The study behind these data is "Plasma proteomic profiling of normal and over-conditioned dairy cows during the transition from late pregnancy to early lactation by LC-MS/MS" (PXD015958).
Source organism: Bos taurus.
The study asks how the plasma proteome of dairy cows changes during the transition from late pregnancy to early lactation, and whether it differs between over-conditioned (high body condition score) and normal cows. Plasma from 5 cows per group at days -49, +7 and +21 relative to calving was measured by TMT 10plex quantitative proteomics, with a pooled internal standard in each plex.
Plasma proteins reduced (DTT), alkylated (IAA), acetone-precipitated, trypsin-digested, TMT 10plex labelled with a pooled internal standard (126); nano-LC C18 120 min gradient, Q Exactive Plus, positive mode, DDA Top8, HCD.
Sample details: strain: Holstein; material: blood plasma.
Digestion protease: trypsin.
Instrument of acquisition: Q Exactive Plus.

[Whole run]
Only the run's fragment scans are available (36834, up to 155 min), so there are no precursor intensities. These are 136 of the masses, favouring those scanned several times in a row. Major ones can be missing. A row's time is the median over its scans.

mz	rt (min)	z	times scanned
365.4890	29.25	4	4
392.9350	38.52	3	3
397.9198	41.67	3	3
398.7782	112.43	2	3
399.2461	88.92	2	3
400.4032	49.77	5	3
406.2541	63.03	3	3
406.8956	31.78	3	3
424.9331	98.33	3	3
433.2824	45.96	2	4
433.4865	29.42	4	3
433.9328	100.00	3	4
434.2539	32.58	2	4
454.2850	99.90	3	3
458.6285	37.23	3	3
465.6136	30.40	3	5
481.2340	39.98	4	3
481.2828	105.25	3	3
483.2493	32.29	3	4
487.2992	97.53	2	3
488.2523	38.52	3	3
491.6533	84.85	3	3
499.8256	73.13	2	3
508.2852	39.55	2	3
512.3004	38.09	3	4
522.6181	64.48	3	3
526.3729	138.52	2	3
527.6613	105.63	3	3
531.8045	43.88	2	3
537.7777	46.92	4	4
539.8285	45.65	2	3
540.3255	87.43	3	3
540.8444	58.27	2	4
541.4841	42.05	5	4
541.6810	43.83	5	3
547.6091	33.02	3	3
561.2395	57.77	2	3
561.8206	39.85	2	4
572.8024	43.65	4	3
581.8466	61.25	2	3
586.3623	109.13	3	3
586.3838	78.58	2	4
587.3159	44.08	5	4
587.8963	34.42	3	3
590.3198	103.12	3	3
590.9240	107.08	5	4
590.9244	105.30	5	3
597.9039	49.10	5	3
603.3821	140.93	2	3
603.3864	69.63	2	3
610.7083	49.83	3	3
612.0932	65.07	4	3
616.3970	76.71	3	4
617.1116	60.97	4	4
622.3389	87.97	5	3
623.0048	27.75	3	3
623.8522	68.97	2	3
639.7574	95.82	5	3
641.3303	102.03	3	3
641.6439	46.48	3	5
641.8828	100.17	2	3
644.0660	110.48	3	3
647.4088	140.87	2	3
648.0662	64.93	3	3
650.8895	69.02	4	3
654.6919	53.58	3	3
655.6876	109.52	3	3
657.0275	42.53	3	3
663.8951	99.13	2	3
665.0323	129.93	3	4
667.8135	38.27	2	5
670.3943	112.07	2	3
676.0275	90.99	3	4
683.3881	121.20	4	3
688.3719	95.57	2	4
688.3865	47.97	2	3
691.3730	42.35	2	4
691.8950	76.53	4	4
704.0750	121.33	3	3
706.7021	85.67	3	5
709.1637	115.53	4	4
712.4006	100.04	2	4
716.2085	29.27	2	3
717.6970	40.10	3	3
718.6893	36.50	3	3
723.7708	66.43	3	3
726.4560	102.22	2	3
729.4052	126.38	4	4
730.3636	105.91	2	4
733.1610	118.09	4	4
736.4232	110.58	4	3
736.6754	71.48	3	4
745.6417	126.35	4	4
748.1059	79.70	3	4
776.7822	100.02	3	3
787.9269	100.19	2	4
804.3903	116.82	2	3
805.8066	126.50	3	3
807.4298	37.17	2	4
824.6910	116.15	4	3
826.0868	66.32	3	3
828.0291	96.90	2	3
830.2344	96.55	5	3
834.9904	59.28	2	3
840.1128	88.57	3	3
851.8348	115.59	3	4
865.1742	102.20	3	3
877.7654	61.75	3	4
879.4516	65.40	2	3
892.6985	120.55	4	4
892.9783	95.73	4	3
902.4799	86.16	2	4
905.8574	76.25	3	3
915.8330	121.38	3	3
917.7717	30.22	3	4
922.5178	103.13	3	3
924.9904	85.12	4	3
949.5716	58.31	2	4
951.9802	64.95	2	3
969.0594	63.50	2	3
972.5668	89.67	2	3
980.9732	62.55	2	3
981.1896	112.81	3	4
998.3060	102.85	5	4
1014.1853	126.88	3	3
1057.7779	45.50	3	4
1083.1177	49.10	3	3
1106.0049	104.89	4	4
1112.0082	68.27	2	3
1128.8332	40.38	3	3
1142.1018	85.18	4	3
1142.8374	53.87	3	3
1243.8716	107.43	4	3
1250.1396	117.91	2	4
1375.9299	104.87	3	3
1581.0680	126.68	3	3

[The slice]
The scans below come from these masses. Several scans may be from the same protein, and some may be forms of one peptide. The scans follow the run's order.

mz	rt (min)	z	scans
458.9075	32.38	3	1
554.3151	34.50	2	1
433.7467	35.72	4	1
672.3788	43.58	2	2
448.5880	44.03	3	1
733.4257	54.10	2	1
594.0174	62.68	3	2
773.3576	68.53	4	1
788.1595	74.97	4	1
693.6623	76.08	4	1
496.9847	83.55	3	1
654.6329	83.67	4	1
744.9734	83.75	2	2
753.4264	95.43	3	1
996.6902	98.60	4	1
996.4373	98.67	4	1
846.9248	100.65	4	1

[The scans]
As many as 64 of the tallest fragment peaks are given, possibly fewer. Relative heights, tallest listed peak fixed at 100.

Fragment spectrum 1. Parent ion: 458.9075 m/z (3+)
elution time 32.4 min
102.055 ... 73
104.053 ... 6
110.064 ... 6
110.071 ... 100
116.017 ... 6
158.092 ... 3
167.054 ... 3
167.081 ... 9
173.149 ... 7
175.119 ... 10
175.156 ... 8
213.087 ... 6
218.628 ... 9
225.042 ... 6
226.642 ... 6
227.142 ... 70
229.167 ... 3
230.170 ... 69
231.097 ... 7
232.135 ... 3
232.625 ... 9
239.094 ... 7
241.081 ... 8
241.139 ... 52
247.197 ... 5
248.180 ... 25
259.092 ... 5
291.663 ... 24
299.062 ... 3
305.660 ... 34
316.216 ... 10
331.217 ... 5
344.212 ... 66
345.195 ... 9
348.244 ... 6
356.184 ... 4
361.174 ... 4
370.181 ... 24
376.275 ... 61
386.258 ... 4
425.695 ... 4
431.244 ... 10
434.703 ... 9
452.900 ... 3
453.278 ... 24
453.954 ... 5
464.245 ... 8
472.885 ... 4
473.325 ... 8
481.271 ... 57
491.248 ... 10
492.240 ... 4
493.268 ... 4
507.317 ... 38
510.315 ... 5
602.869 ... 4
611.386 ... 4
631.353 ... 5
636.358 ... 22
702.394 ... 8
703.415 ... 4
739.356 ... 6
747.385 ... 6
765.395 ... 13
Marked peaks:
- 376.275: y1 +K(tmt)
- 507.317: y2 +M
- 636.358: y3 +E
- 765.395: y4 +E
- 344.212: b1 +(tmt)-N
- 481.271: b2 +H
- 241.139: b2 2+
- 305.660: b3 2+ +E
- 739.356: b4 +E
- 370.181: b4 2+
- 434.703: b5 2+ +E
- 747.385: y4-H2O
- 464.245: b2-NH3
- 232.135: b2-H2O 2+
- 232.625: b2-NH3 2+
- 361.174: b4-H2O 2+
- 425.695: b5-H2O 2+
- 316.216: a1
- 453.278: a2
- 452.900: prec-H2O 3+
- 231.097: int. EE-CO
- 241.081: int. EE-H2O
- 259.092: int. EE
- 102.055: imm. E
- 104.053: imm. M
- 110.071: imm. H
- 230.170: cleaved tag
Candidate peptides:
1) (tmt)-NHEEEMK(tmt) (prob. 0.99)

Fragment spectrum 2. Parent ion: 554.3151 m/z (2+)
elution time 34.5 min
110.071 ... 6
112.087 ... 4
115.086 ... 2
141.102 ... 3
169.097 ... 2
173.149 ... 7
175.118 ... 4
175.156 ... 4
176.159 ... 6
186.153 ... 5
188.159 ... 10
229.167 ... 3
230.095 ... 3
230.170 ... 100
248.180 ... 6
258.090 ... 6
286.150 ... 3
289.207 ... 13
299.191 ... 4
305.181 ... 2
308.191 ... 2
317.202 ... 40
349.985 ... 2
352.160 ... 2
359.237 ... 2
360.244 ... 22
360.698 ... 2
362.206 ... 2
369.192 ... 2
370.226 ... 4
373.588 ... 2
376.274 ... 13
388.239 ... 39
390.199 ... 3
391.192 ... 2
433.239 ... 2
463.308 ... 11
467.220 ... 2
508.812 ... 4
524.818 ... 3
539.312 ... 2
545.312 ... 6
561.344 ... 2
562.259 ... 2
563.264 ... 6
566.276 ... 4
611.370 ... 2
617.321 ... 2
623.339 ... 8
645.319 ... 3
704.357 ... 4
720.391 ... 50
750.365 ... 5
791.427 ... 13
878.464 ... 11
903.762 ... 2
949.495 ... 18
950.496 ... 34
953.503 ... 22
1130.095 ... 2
Marked peaks:
- 175.118: y1 +R
- 360.698: y6 2+
- 791.427: y7 +A
- 317.202: b1 +(tmt)-S
- 388.239: b2 +A
- 720.391: b5 +GQF
- 370.226: b2-H2O
- 289.207: a1
- 360.244: a2
- 545.312: prec-H2O 2+
- 112.087: imm. R-NH3
- 230.170: cleaved tag
Candidate peptides:
1) (tmt)-SAGQFGRR (prob. 0.85)

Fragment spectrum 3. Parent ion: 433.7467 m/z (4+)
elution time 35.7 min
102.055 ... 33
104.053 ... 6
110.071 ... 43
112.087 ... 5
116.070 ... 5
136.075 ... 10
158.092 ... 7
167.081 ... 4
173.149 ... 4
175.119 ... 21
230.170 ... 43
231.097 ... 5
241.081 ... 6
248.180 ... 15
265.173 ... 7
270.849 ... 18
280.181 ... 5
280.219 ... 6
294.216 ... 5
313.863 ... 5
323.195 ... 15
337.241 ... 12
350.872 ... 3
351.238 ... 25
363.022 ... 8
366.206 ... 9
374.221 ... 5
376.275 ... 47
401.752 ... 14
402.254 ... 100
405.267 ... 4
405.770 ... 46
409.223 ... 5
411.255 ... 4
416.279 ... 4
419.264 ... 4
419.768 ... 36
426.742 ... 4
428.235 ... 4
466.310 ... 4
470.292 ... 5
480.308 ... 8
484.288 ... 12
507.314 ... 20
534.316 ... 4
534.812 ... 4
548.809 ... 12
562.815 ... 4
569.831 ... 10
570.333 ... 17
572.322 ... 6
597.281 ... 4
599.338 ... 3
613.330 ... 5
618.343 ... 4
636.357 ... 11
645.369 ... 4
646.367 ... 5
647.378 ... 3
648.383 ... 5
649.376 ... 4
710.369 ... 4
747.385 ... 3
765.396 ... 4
Against scan 1, this peptide measures about 357.26 Da heavier. Recurring here: scan 1's y1, y2, y3 and y4. Shifted by that mass, divided by the ion's charge: that scan's b2 2+ to 419.768 (b3 2+ here), b3 2+ to 484.288 (b4 2+ here), b4 2+ to 548.809 (b5 2+ here), b5 2+ to 613.330 (b6 2+ here).
Marked peaks:
- 376.275: y1 +K(tmt)
- 507.314: y2 +M
- 636.357: y3 +E
- 765.396: y4 +E
- 294.216: b1 2+ +(tmt)-K(tmt)
- 351.238: b2 2+ +N
- 419.768: b3 2+ +H
- 280.181: b3 3+
- 484.288: b4 2+ +E
- 323.195: b4 3+
- 548.809: b5 2+ +E
- 366.206: b5 3+
- 613.330: b6 2+ +E
- 409.223: b6 3+
- 618.343: y3-H2O
- 747.385: y4-H2O
- 411.255: b3-NH3 2+
- 102.055: imm. E
- 104.053: imm. M
- 110.071: imm. H
- 230.170: cleaved tag
Candidate peptides:
1) (tmt)-K(tmt)NHEEEMK(tmt) (prob. 0.99)

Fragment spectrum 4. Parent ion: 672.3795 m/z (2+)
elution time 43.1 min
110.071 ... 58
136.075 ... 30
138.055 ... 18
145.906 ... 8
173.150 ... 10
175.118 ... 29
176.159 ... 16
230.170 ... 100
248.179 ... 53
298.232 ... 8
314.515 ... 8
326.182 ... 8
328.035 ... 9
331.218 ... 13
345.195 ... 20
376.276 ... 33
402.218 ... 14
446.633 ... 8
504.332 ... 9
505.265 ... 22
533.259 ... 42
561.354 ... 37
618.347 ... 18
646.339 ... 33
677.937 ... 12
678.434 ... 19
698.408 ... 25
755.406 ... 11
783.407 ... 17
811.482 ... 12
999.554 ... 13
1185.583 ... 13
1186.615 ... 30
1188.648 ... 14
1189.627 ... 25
Marked peaks:
- 376.276: y1 +K(tmt)
- 504.332: y2 +Q
- 561.354: y3 +G
- 698.408: y4 +H
- 999.554: y7 +GML
- 345.195: b1 +(tmt)-N(deam)
- 402.218: b2 +G
- 533.259: b3 +M
- 646.339: b4 +L
- 783.407: b5 +H
- 505.265: a3
- 618.347: a4
- 755.406: a5
- 110.071: imm. H
- 230.170: cleaved tag
Candidate peptides:
1) (tmt)-N(deam)GMLHGQK(tmt) (prob. 0.99)

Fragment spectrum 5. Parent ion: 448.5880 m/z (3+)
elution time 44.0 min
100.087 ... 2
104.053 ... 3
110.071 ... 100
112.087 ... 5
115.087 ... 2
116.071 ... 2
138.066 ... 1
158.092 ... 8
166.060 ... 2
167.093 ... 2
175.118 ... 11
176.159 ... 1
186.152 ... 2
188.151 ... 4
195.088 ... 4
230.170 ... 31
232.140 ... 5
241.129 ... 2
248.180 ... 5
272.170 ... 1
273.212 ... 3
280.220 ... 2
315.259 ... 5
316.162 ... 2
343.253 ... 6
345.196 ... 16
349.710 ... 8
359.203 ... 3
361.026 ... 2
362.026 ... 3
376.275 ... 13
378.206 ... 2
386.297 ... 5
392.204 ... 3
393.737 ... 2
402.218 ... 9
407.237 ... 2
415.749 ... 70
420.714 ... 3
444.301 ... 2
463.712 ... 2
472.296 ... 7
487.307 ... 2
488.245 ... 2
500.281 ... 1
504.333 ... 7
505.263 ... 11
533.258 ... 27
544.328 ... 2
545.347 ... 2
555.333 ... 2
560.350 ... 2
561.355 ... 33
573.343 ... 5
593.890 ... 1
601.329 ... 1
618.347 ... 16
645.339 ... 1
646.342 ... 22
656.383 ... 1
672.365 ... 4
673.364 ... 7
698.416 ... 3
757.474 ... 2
Same neutral mass as scan 4, in a different charge state. The peaks in common include scan 4's b1, b2, b3, b4, y1, y2, y3 and y4.
Marked peaks:
- 376.275: y1 +K(tmt)
- 504.333: y2 +Q
- 561.355: y3 +G
- 698.416: y4 +H
- 349.710: y4 2+
- 500.281: y7 2+ +GML
- 345.196: b1 +(tmt)-N(deam)
- 402.218: b2 +G
- 533.258: b3 +M
- 646.342: b4 +L
- 392.204: b5 2+ +H
- 420.714: b6 2+ +G
- 487.307: y2-NH3
- 544.328: y3-NH3
- 505.263: a3
- 618.347: a4
- 167.093: int. HG-CO
- 195.088: int. HG
- 104.053: imm. M
- 110.071: imm. H
- 230.170: cleaved tag
Candidate peptides:
1) (tmt)-N(deam)GMLHGQK(tmt) (prob. 0.99)

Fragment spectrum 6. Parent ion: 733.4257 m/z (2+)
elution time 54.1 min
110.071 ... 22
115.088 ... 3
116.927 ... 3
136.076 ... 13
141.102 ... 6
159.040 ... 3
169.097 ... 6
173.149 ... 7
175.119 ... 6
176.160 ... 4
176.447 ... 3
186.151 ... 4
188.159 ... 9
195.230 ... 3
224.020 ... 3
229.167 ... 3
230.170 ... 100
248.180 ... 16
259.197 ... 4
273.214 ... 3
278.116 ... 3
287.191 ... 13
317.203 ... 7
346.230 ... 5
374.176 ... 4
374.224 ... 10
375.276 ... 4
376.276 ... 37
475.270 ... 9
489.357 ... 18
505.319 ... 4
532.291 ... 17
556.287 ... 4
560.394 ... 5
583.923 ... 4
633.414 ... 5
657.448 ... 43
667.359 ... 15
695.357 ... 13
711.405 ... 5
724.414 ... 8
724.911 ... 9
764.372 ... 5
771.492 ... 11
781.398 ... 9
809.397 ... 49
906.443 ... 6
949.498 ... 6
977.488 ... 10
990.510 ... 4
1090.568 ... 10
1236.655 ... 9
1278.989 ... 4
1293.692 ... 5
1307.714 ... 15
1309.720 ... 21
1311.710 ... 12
Marked peaks:
- 376.276: y1 +K(tmt)
- 489.357: y2 +L
- 560.394: y3 +A
- 657.448: y4 +P
- 771.492: y5 +N
- 287.191: b1 +(tmt)-G
- 374.224: b2 +S
- 475.270: b3 +T
- 532.291: b4 +G
- 695.357: b5 +Y
- 809.397: b6 +N
- 906.443: b7 +P
- 977.488: b8 +A
- 1090.568: b9 +L
- 259.197: a1
- 346.230: a2
- 667.359: a5
- 781.398: a6
- 949.498: a8
- 724.414: prec-H2O 2+
- 724.911: prec-NH3 2+
- 141.102: int. PA-CO
- 169.097: int. PA
- 136.076: imm. Y
- 230.170: cleaved tag
Candidate peptides:
1) (tmt)-GSTGYNPALK(tmt) (prob. 0.99)

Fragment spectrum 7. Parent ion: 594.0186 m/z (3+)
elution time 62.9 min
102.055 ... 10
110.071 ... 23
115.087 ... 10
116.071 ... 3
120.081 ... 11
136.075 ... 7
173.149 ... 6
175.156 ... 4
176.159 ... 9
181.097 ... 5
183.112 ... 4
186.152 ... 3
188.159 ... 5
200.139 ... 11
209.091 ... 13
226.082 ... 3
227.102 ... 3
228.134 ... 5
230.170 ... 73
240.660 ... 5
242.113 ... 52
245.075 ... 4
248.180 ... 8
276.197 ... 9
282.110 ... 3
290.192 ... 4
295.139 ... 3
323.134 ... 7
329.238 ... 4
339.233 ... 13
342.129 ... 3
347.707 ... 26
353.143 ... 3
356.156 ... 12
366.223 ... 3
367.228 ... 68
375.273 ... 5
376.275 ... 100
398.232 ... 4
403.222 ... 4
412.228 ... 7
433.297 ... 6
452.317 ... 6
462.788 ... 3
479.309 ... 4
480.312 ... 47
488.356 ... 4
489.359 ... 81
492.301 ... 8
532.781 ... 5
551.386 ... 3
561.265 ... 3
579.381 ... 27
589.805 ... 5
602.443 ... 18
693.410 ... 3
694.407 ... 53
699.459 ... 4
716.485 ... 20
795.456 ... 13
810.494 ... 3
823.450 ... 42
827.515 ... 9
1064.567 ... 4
Marked peaks: no assignments
Candidate peptides: not identified

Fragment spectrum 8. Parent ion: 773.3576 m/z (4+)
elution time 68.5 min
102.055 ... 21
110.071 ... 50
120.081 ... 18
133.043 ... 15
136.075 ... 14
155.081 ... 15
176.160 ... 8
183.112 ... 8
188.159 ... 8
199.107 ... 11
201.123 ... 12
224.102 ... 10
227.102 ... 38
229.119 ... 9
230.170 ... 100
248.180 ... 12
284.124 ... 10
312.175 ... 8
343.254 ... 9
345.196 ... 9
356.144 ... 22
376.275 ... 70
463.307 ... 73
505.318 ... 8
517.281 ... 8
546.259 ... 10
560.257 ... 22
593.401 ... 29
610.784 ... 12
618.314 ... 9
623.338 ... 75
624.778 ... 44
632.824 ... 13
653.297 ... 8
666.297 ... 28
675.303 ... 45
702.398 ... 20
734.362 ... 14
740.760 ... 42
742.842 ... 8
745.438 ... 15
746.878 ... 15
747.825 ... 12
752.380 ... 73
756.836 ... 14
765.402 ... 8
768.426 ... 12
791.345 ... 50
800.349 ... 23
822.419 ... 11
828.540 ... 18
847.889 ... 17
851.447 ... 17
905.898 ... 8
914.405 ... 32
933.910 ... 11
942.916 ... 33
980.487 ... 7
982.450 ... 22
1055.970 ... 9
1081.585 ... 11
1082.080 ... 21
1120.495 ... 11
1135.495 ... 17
Marked peaks:
- 376.275: y1 +K(tmt)
- 463.307: y2 +S
- 623.338: y3 +C(cam)
- 312.175: y3 2+
- 752.380: y4 +E
- 851.447: y5 +V
- 980.487: y6 +E
- 345.196: b1 +(tmt)-D
- 517.281: b3 +TA
- 765.402: b5 +TF
- 822.419: b6 +G
- 982.450: b7 +C(cam)
- 560.257: b8 2+ +H
- 624.778: b9 2+ +E
- 675.303: b10 2+ +T
- 756.836: b11 2+ +Y
- 800.349: b12 2+ +S
- 914.405: b14 2+ +LD
- 942.916: b15 2+ +G
- 1055.970: b17 2+ +PE
- 734.362: y4-H2O
- 666.297: b10-H2O 2+
- 747.825: b11-H2O 2+
- 791.345: b12-H2O 2+
- 847.889: b13-H2O 2+
- 933.910: b15-H2O 2+
- 155.081: int. GP
- 183.112: int. SL-H2O
- 199.107: int. PE-CO
- 201.123: int. SL
- 227.102: int. PE
- 229.119: int. LD
- 284.124: int. GPE
- 356.144: int. PEE
- 102.055: imm. E
- 110.071: imm. H
- 120.081: imm. F
- 133.043: imm. C(cam)
- 136.075: imm. Y
- 230.170: cleaved tag
Candidate peptides:
1) (tmt)-DTATFGC(cam)HETYSLDGPEEVEC(cam)SK(tmt) (prob. 0.99)

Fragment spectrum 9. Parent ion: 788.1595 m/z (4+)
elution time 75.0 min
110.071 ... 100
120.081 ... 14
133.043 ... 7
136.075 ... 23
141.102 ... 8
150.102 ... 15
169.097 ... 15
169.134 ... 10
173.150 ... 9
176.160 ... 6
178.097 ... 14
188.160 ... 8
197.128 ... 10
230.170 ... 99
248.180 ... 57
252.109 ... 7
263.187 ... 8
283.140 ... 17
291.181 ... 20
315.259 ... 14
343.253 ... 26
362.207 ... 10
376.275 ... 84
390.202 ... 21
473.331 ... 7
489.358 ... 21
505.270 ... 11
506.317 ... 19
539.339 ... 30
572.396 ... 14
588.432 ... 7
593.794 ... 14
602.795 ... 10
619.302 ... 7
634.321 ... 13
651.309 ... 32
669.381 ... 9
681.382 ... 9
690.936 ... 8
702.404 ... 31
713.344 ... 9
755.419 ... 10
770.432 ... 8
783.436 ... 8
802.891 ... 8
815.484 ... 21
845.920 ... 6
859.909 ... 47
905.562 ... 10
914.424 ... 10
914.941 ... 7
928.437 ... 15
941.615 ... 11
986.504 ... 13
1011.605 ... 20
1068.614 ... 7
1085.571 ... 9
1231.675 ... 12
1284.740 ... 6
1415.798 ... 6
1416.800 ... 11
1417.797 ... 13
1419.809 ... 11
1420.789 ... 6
Marked peaks:
- 376.275: y1 +K(tmt)
- 539.339: y2 +Y
- 702.404: y3 +Y
- 815.484: y4 +L
- 1011.605: y6 +PV
- 390.202: b1 +(tmt)-C(cam)
- 634.321: b3 +PF
- 593.794: b8 2+
- 651.309: b9 2+ +N(deam)
- 802.891: b12 2+ +GFV
- 859.909: b13 2+ +N
- 928.437: b14 2+ +H
- 619.302: b14 3+
- 713.344: b17 3+ +PAN
- 362.207: a1
- 141.102: int. PA-CO
- 169.097: int. PA
- 169.134: int. PV-CO
- 197.128: int. PV
- 252.109: int. NH
- 283.140: int. PAN
- 110.071: imm. H
- 120.081: imm. F
- 133.043: imm. C(cam)
- 136.075: imm. Y
- 230.170: cleaved tag
Candidate peptides:
1) (tmt)-C(cam)PFPSRPDN(deam)GFVNHPANPVLYYK(tmt) via the M+1 peak (prob. 0.90)

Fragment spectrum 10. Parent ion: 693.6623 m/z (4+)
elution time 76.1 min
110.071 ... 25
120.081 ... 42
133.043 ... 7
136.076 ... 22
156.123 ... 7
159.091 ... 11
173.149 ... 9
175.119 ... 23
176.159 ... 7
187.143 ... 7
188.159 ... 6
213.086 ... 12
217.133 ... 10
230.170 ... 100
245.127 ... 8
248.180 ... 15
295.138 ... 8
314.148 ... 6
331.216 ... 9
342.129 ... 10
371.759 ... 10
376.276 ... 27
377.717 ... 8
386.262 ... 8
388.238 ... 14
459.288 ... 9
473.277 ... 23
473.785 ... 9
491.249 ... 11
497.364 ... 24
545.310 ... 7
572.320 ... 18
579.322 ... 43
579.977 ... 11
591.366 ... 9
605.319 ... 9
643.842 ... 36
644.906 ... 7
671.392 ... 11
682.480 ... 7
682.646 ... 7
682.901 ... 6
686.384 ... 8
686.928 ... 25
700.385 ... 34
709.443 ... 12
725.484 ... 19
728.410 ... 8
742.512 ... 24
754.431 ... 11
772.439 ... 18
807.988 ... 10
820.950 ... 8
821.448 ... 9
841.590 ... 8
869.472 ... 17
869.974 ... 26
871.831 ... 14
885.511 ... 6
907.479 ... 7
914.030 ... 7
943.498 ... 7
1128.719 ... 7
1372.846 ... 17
Marked peaks:
- 175.119: y1 +R
- 742.512: y4 +PLK(tmt)
- 371.759: y4 2+
- 841.590: y5 +V
- 1128.719: y8 +STV
- 1372.846: y10 +PF
- 686.928: y10 2+
- 807.988: y12 2+ +EL
- 914.030: y14 2+ +PD
- 331.216: b1 +(tmt)-T
- 491.249: b2 +C(cam)
- 473.277: b4 2+ +PK(tmt)
- 579.322: b6 2+ +PD
- 643.842: b7 2+ +E
- 700.385: b8 2+ +L
- 725.484: y4-NH3
- 907.479: b12-H2O 2+
- 342.129: int. PDE
- 120.081: imm. F
- 133.043: imm. C(cam)
- 230.170: cleaved tag
Candidate peptides:
1) (tmt)-TC(cam)PK(tmt)PDELPFSTVVPLK(tmt)R (prob. 0.90)

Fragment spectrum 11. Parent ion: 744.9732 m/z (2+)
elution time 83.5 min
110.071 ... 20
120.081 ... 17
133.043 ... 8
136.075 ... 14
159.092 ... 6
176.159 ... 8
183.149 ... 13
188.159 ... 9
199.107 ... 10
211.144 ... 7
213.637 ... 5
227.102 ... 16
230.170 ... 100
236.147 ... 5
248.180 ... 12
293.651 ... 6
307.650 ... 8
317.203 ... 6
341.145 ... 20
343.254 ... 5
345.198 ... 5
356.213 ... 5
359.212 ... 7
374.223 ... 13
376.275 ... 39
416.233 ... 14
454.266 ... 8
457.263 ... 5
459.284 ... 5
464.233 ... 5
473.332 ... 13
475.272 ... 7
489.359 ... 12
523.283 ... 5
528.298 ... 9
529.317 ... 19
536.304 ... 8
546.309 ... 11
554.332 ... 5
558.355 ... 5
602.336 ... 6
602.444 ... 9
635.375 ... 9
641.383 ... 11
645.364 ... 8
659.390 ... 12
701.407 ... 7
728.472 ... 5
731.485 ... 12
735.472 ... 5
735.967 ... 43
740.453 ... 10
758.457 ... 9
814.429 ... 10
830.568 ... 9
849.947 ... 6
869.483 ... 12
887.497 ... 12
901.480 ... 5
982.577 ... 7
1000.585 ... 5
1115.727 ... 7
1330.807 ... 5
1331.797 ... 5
Marked peaks:
- 376.275: y1 +K(tmt)
- 489.359: y2 +L
- 602.444: y3 +I
- 731.485: y4 +E
- 343.254: b1 +(tmt)-I
- 659.390: b4 +SQT
- 758.457: b5 +V
- 887.497: b6 +E
- 1000.585: b7 +I
- 641.383: b4-H2O
- 740.453: b5-H2O
- 869.483: b6-H2O
- 982.577: b7-H2O
- 735.967: prec-H2O 2+
- 230.170: cleaved tag
Candidate peptides:
1) (tmt)-ISQTVEILK(tmt) (prob. 0.99)

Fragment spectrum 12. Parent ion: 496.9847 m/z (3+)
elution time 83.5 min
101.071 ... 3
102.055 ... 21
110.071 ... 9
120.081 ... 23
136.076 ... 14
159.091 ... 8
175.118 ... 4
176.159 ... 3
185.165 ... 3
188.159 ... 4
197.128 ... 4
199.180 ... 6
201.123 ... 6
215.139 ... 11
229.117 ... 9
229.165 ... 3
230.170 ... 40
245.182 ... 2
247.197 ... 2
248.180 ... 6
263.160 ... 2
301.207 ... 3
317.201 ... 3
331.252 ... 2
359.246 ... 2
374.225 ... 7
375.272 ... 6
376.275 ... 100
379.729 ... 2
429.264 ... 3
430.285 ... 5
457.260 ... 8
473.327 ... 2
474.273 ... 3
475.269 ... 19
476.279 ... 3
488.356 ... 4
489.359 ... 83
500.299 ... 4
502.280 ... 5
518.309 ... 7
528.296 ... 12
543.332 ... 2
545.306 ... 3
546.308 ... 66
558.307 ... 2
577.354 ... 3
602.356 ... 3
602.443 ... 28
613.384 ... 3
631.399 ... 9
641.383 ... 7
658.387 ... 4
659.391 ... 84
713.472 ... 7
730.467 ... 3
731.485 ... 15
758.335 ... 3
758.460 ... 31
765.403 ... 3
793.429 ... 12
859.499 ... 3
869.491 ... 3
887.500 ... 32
Same neutral mass as scan 11, in a different charge state and at about the same time. The peaks in common include scan 11's b4, b5, b6, y1, y2, y3 and y4.
Marked peaks:
- 376.275: y1 +K(tmt)
- 489.359: y2 +L
- 245.182: y2 2+
- 602.443: y3 +I
- 731.485: y4 +E
- 430.285: b2 +(tmt)-IS
- 659.391: b4 +QT
- 758.460: b5 +V
- 887.500: b6 +E
- 359.246: y1-NH3
- 713.472: y4-H2O
- 641.383: b4-H2O
- 869.491: b6-H2O
- 631.399: a4
- 730.467: a5
- 201.123: int. TV
- 229.117: int. VE
- 101.071: imm. Q
- 102.055: imm. E
- 230.170: cleaved tag
Candidate peptides:
1) (tmt)-ISQTVEILK(tmt) (prob. 0.99)

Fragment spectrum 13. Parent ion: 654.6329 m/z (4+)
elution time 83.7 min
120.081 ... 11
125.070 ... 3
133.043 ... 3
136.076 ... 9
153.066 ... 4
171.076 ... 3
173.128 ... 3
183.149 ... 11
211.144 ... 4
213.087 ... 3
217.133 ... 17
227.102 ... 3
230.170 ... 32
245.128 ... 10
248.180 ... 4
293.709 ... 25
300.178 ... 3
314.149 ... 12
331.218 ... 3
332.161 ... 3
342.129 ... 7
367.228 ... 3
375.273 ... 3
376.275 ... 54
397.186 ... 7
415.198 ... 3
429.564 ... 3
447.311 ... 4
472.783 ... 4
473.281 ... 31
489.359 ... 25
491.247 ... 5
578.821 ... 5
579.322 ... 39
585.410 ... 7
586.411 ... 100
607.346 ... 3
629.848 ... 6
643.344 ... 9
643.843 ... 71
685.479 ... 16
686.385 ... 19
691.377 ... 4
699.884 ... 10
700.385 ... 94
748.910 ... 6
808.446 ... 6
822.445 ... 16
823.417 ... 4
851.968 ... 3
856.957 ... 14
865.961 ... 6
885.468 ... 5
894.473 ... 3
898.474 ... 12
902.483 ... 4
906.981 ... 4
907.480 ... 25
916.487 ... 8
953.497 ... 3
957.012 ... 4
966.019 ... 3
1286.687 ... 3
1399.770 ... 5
Compared with scan 10, the neutral mass is about 156.12 Da lighter. Shared peaks include scan 10's b1, b2, b4 2+, b6 2+, b7 2+ and b8 2+. Moved by the same mass: scan 10's y5 to 685.479 (y4 here).
Marked peaks:
- 376.275: y1 +K(tmt)
- 489.359: y2 +L
- 586.411: y3 +P
- 293.709: y3 2+
- 685.479: y4 +V
- 331.218: b1 +(tmt)-T
- 491.247: b2 +C(cam)
- 473.281: b4 2+ +PK(tmt)
- 579.322: b6 2+ +PD
- 1286.687: b7 +E
- 643.843: b7 2+
- 1399.770: b8 +L
- 700.385: b8 2+
- 748.910: b9 2+ +P
- 822.445: b10 2+ +F
- 865.961: b11 2+ +S
- 916.487: b12 2+ +T
- 966.019: b13 2+ +V
- 691.377: b8-H2O 2+
- 856.957: b11-H2O 2+
- 907.480: b12-H2O 2+
- 957.012: b13-H2O 2+
- 183.149: int. LP-CO
- 211.144: int. LP
- 213.087: int. PD
- 217.133: int. PF-CO
- 245.128: int. PF
- 314.149: int. PFS-H2O
- 332.161: int. PFS
- 342.129: int. PDE
- 120.081: imm. F
- 133.043: imm. C(cam)
- 230.170: cleaved tag
Candidate peptides:
1) (tmt)-TC(cam)PK(tmt)PDELPFSTVVPLK(tmt) (prob. 0.99)

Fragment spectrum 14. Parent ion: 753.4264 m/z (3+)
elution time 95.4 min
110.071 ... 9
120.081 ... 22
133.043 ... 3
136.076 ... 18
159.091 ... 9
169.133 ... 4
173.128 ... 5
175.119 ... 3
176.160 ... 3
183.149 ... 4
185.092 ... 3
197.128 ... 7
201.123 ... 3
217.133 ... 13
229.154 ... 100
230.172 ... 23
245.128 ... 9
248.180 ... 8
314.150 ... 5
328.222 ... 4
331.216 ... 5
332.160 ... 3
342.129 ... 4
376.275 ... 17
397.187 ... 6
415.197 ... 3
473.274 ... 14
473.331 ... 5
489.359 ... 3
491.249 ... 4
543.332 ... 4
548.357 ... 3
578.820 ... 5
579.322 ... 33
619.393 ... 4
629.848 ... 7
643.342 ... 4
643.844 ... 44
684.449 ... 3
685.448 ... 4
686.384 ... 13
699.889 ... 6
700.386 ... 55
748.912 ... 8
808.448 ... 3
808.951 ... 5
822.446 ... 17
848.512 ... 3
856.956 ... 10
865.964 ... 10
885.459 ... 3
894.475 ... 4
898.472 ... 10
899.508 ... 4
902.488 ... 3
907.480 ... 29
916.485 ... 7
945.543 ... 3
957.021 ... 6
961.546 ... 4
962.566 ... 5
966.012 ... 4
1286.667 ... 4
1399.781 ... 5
Against scan 13, the neutral mass is about 357.25 Da lighter. Shared peaks include that scan's b7 2+, b8, b8 2+, b9 2+, b10 2+, b11 2+, b12 2+ and b13 2+.
Marked peaks:
- 229.154: y2 +PL
- 328.222: y3 +V
- 331.216: b1 +(tmt)-T
- 491.249: b2 +C(cam)
- 579.322: b6 2+
- 1286.667: b7 +E
- 643.844: b7 2+
- 1399.781: b8 +L
- 700.386: b8 2+
- 748.912: b9 2+ +P
- 822.446: b10 2+ +F
- 865.964: b11 2+ +S
- 916.485: b12 2+ +T
- 966.012: b13 2+ +V
- 856.956: b11-H2O 2+
- 907.480: b12-H2O 2+
- 957.021: b13-H2O 2+
- 169.133: int. VP-CO
- 173.128: int. TV-CO
- 197.128: int. VP
- 201.123: int. TV
- 217.133: int. PF-CO
- 245.128: int. PF
- 314.150: int. PFS-H2O
- 332.160: int. PFS
- 342.129: int. PDE
- 120.081: imm. F
- 133.043: imm. C(cam)
Candidate peptides:
1) (tmt)-TC(cam)PK(tmt)PDELPFSTVVPL (prob. 0.90)

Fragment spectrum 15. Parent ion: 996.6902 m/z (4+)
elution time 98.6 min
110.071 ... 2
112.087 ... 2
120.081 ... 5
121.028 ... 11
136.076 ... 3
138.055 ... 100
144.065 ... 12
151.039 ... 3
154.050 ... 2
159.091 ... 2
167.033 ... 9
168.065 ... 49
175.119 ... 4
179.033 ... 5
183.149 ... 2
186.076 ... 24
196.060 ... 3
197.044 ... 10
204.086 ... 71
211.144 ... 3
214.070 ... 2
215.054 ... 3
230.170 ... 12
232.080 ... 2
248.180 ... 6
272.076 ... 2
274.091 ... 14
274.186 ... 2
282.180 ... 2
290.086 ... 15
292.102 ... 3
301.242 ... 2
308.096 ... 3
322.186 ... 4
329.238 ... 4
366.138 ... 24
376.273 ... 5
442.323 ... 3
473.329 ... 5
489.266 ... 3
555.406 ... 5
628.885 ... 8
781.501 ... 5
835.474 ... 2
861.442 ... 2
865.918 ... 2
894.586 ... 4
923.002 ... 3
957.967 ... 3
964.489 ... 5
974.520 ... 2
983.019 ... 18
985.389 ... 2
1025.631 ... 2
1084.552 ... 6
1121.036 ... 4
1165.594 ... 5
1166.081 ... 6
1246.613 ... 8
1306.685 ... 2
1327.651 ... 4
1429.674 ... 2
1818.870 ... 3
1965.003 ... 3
Marked peaks:
- 175.119: y1 +R
- 274.186: y2 +V
- 329.238: b1 +(tmt)-V
- 489.266: b2 +C(cam)
- 861.442: b6
- 974.520: b7 +I
- 301.242: a1
- 138.055: HexNAc fragment oxonium
- 144.065: HexNAc fragment oxonium
- 168.065: HexNAc-2H2O oxonium
- 186.076: HexNAc-H2O oxonium
- 204.086: HexNAc oxonium
- 274.091: NeuAc-H2O oxonium
- 290.086: NeuGc-H2O oxonium
- 292.102: NeuAc oxonium
- 308.096: NeuGc oxonium
- 366.138: HexHexNAc oxonium
- 983.019: Y1 2+
- 1084.552: Y2 2+
- 1165.594: Y3 2+
- 1246.613: Y4 2+
- 1327.651: Y5 2+
- 1965.003: Y1
- 112.087: imm. R-NH3
- 120.081: imm. F
- 230.170: cleaved tag
Candidate peptides:
1) (tmt)-VC(cam)PFAGILEN(HexNAc4Hex5NeuAc1NeuGc1)GTVR via the M+1 peak (prob. 0.90)

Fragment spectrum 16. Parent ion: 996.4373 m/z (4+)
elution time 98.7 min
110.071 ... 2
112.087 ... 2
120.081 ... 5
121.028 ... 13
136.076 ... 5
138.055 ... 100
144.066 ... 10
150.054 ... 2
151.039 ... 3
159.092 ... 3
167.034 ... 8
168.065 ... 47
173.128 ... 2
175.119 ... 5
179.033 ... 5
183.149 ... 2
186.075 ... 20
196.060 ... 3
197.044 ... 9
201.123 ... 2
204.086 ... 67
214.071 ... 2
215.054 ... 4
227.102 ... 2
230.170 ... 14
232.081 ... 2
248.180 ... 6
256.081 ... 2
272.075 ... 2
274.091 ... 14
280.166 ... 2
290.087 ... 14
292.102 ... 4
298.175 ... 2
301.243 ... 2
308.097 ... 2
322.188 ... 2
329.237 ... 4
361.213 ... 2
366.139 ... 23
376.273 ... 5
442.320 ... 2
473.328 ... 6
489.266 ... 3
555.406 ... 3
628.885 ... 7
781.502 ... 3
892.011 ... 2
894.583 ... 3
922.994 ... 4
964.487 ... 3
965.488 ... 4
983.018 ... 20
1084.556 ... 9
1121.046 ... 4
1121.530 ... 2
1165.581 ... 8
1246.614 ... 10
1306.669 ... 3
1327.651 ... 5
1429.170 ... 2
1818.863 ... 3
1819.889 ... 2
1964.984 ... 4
Marked peaks:
- 175.119: y1 +R
- 329.237: b1 +(tmt)-V
- 489.266: b2 +C(cam)
- 301.243: a1
- 138.055: HexNAc fragment oxonium
- 144.066: HexNAc fragment oxonium
- 168.065: HexNAc-2H2O oxonium
- 186.075: HexNAc-H2O oxonium
- 204.086: HexNAc oxonium
- 274.091: NeuAc-H2O oxonium
- 290.087: NeuGc-H2O oxonium
- 292.102: NeuAc oxonium
- 308.097: NeuGc oxonium
- 366.139: HexHexNAc oxonium
- 983.018: Y1 2+
- 1084.556: Y2 2+
- 1165.581: Y3 2+
- 1246.614: Y4 2+
- 1327.651: Y5 2+
- 173.128: int. TV-CO
- 201.123: int. TV
- 112.087: imm. R-NH3
- 120.081: imm. F
- 230.170: cleaved tag
Candidate peptides:
1) (tmt)-VC(cam)PFAGILEN(HexNAc4Hex5NeuAc1NeuGc1)GTVR (prob. 0.90)

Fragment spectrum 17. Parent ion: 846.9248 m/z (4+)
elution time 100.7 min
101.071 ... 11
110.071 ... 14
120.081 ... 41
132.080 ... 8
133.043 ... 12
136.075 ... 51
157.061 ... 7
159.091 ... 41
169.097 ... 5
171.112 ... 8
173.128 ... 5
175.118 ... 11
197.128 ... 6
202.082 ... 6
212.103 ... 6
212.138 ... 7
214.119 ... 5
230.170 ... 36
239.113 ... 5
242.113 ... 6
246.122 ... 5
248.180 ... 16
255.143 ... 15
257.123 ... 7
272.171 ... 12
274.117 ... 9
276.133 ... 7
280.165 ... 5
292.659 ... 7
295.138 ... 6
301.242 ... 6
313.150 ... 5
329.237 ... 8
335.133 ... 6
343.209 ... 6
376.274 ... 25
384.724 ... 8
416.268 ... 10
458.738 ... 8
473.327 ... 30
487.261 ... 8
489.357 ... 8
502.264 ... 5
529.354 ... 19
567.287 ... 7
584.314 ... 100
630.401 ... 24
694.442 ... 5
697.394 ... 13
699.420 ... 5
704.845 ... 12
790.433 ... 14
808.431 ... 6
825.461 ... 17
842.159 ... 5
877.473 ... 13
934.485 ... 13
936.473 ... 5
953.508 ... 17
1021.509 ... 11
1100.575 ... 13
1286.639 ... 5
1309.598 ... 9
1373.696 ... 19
Marked peaks:
- 175.118: y1 +R
- 272.171: y2 +P
- 343.209: y3 +A
- 487.261: y5 +GS
- 584.314: y6 +P
- 292.659: y6 2+
- 697.394: y7 +I
- 825.461: y8 +Q
- 953.508: y9 +Q
- 1100.575: y10 +F
- 1286.639: y11 +W
- 1373.696: y12 +S
- 329.237: b1 +(tmt)-V
- 416.268: b2 +S
- 529.354: b3 +I
- 630.401: b4 +T
- 790.433: b5 +C(cam)
- 877.473: b6 +S
- 934.485: b7 +G
- 1021.509: b8 +S
- 255.143: y2-NH3
- 567.287: y6-NH3
- 808.431: y8-NH3
- 936.473: y9-NH3
- 301.242: a1
- 169.097: int. AP
- 171.112: int. GL
- 202.082: int. SN
- 214.119: int. NV
- 242.113: int. PGS
- 246.122: int. SW-CO
- 257.123: int. QQ
- 274.117: int. SW
- 276.133: int. FQ
- 313.150: int. PGSA
- 335.133: int. GNY
- 101.071: imm. Q
- 120.081: imm. F
- 133.043: imm. C(cam)
- 136.075: imm. Y
- 159.091: imm. W
- 230.170: cleaved tag
Candidate peptides:
1) (tmt)-VSITC(cam)SGSSSNVGLGNYVSWFQQIPGSAPR (prob. 0.99)

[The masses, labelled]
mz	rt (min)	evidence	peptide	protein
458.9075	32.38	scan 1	(tmt)-NHEEEMK(tmt)	KRT10 of Homo sapiens (or a close relative), a contaminant
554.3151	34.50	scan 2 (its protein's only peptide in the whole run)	(tmt)-SAGQFGRR	TMC3 (rests on one peptide)
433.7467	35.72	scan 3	(tmt)-K(tmt)NHEEEMK(tmt)	KRT10 of Homo sapiens (or a close relative), a contaminant
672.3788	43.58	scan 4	(tmt)-N(deam)GMLHGQK(tmt)	APOH
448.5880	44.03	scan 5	(tmt)-N(deam)GMLHGQK(tmt)	APOH
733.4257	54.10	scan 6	(tmt)-GSTGYNPALK(tmt)	Ig-like domain-containing protein (G3N188)
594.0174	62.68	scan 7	no label	-
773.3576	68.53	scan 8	(tmt)-DTATFGC(cam)HETYSLDGPEEVEC(cam)SK(tmt)	APOH
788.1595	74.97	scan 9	(tmt)-C(cam)PFPSRPDN(deam)GFVNHPANPVLYYK(tmt) via the M+1 peak	APOH
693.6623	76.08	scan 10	(tmt)-TC(cam)PK(tmt)PDELPFSTVVPLK(tmt)R	APOH
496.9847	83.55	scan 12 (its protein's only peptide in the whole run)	(tmt)-ISQTVEILK(tmt)	SEPTIN5 (rests on one peptide)
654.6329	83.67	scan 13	(tmt)-TC(cam)PK(tmt)PDELPFSTVVPLK(tmt)	APOH
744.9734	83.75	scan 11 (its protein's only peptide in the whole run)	(tmt)-ISQTVEILK(tmt)	SEPTIN5 (rests on one peptide)
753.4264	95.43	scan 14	(tmt)-TC(cam)PK(tmt)PDELPFSTVVPL	APOH
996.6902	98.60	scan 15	(tmt)-VC(cam)PFAGILEN(HexNAc4Hex5NeuAc1NeuGc1)GTVR via the M+1 peak	APOH
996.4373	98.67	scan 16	(tmt)-VC(cam)PFAGILEN(HexNAc4Hex5NeuAc1NeuGc1)GTVR	APOH
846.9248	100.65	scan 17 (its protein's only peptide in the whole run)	(tmt)-VSITC(cam)SGSSSNVGLGNYVSWFQQIPGSAPR	Ig-like domain-containing protein (G5E604) (rests on one peptide)

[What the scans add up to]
- Scans 1 and 3: 2 peptides of Keratin, type I cytoskeletal 10 (KRT10, P13645, Homo sapiens), a common contaminant. These scans cover residues 285-292 of its 584 residues. Each could also come from a close relative.
- Scans 4, 5, 8, 9, 10, 13, 14, 15 and 16: 7 peptides of Beta-2-glycoprotein 1 (APOH, P17690). These scans cover residues 22-39, 83-96, 205-250 and 288-295 of its 345 residues.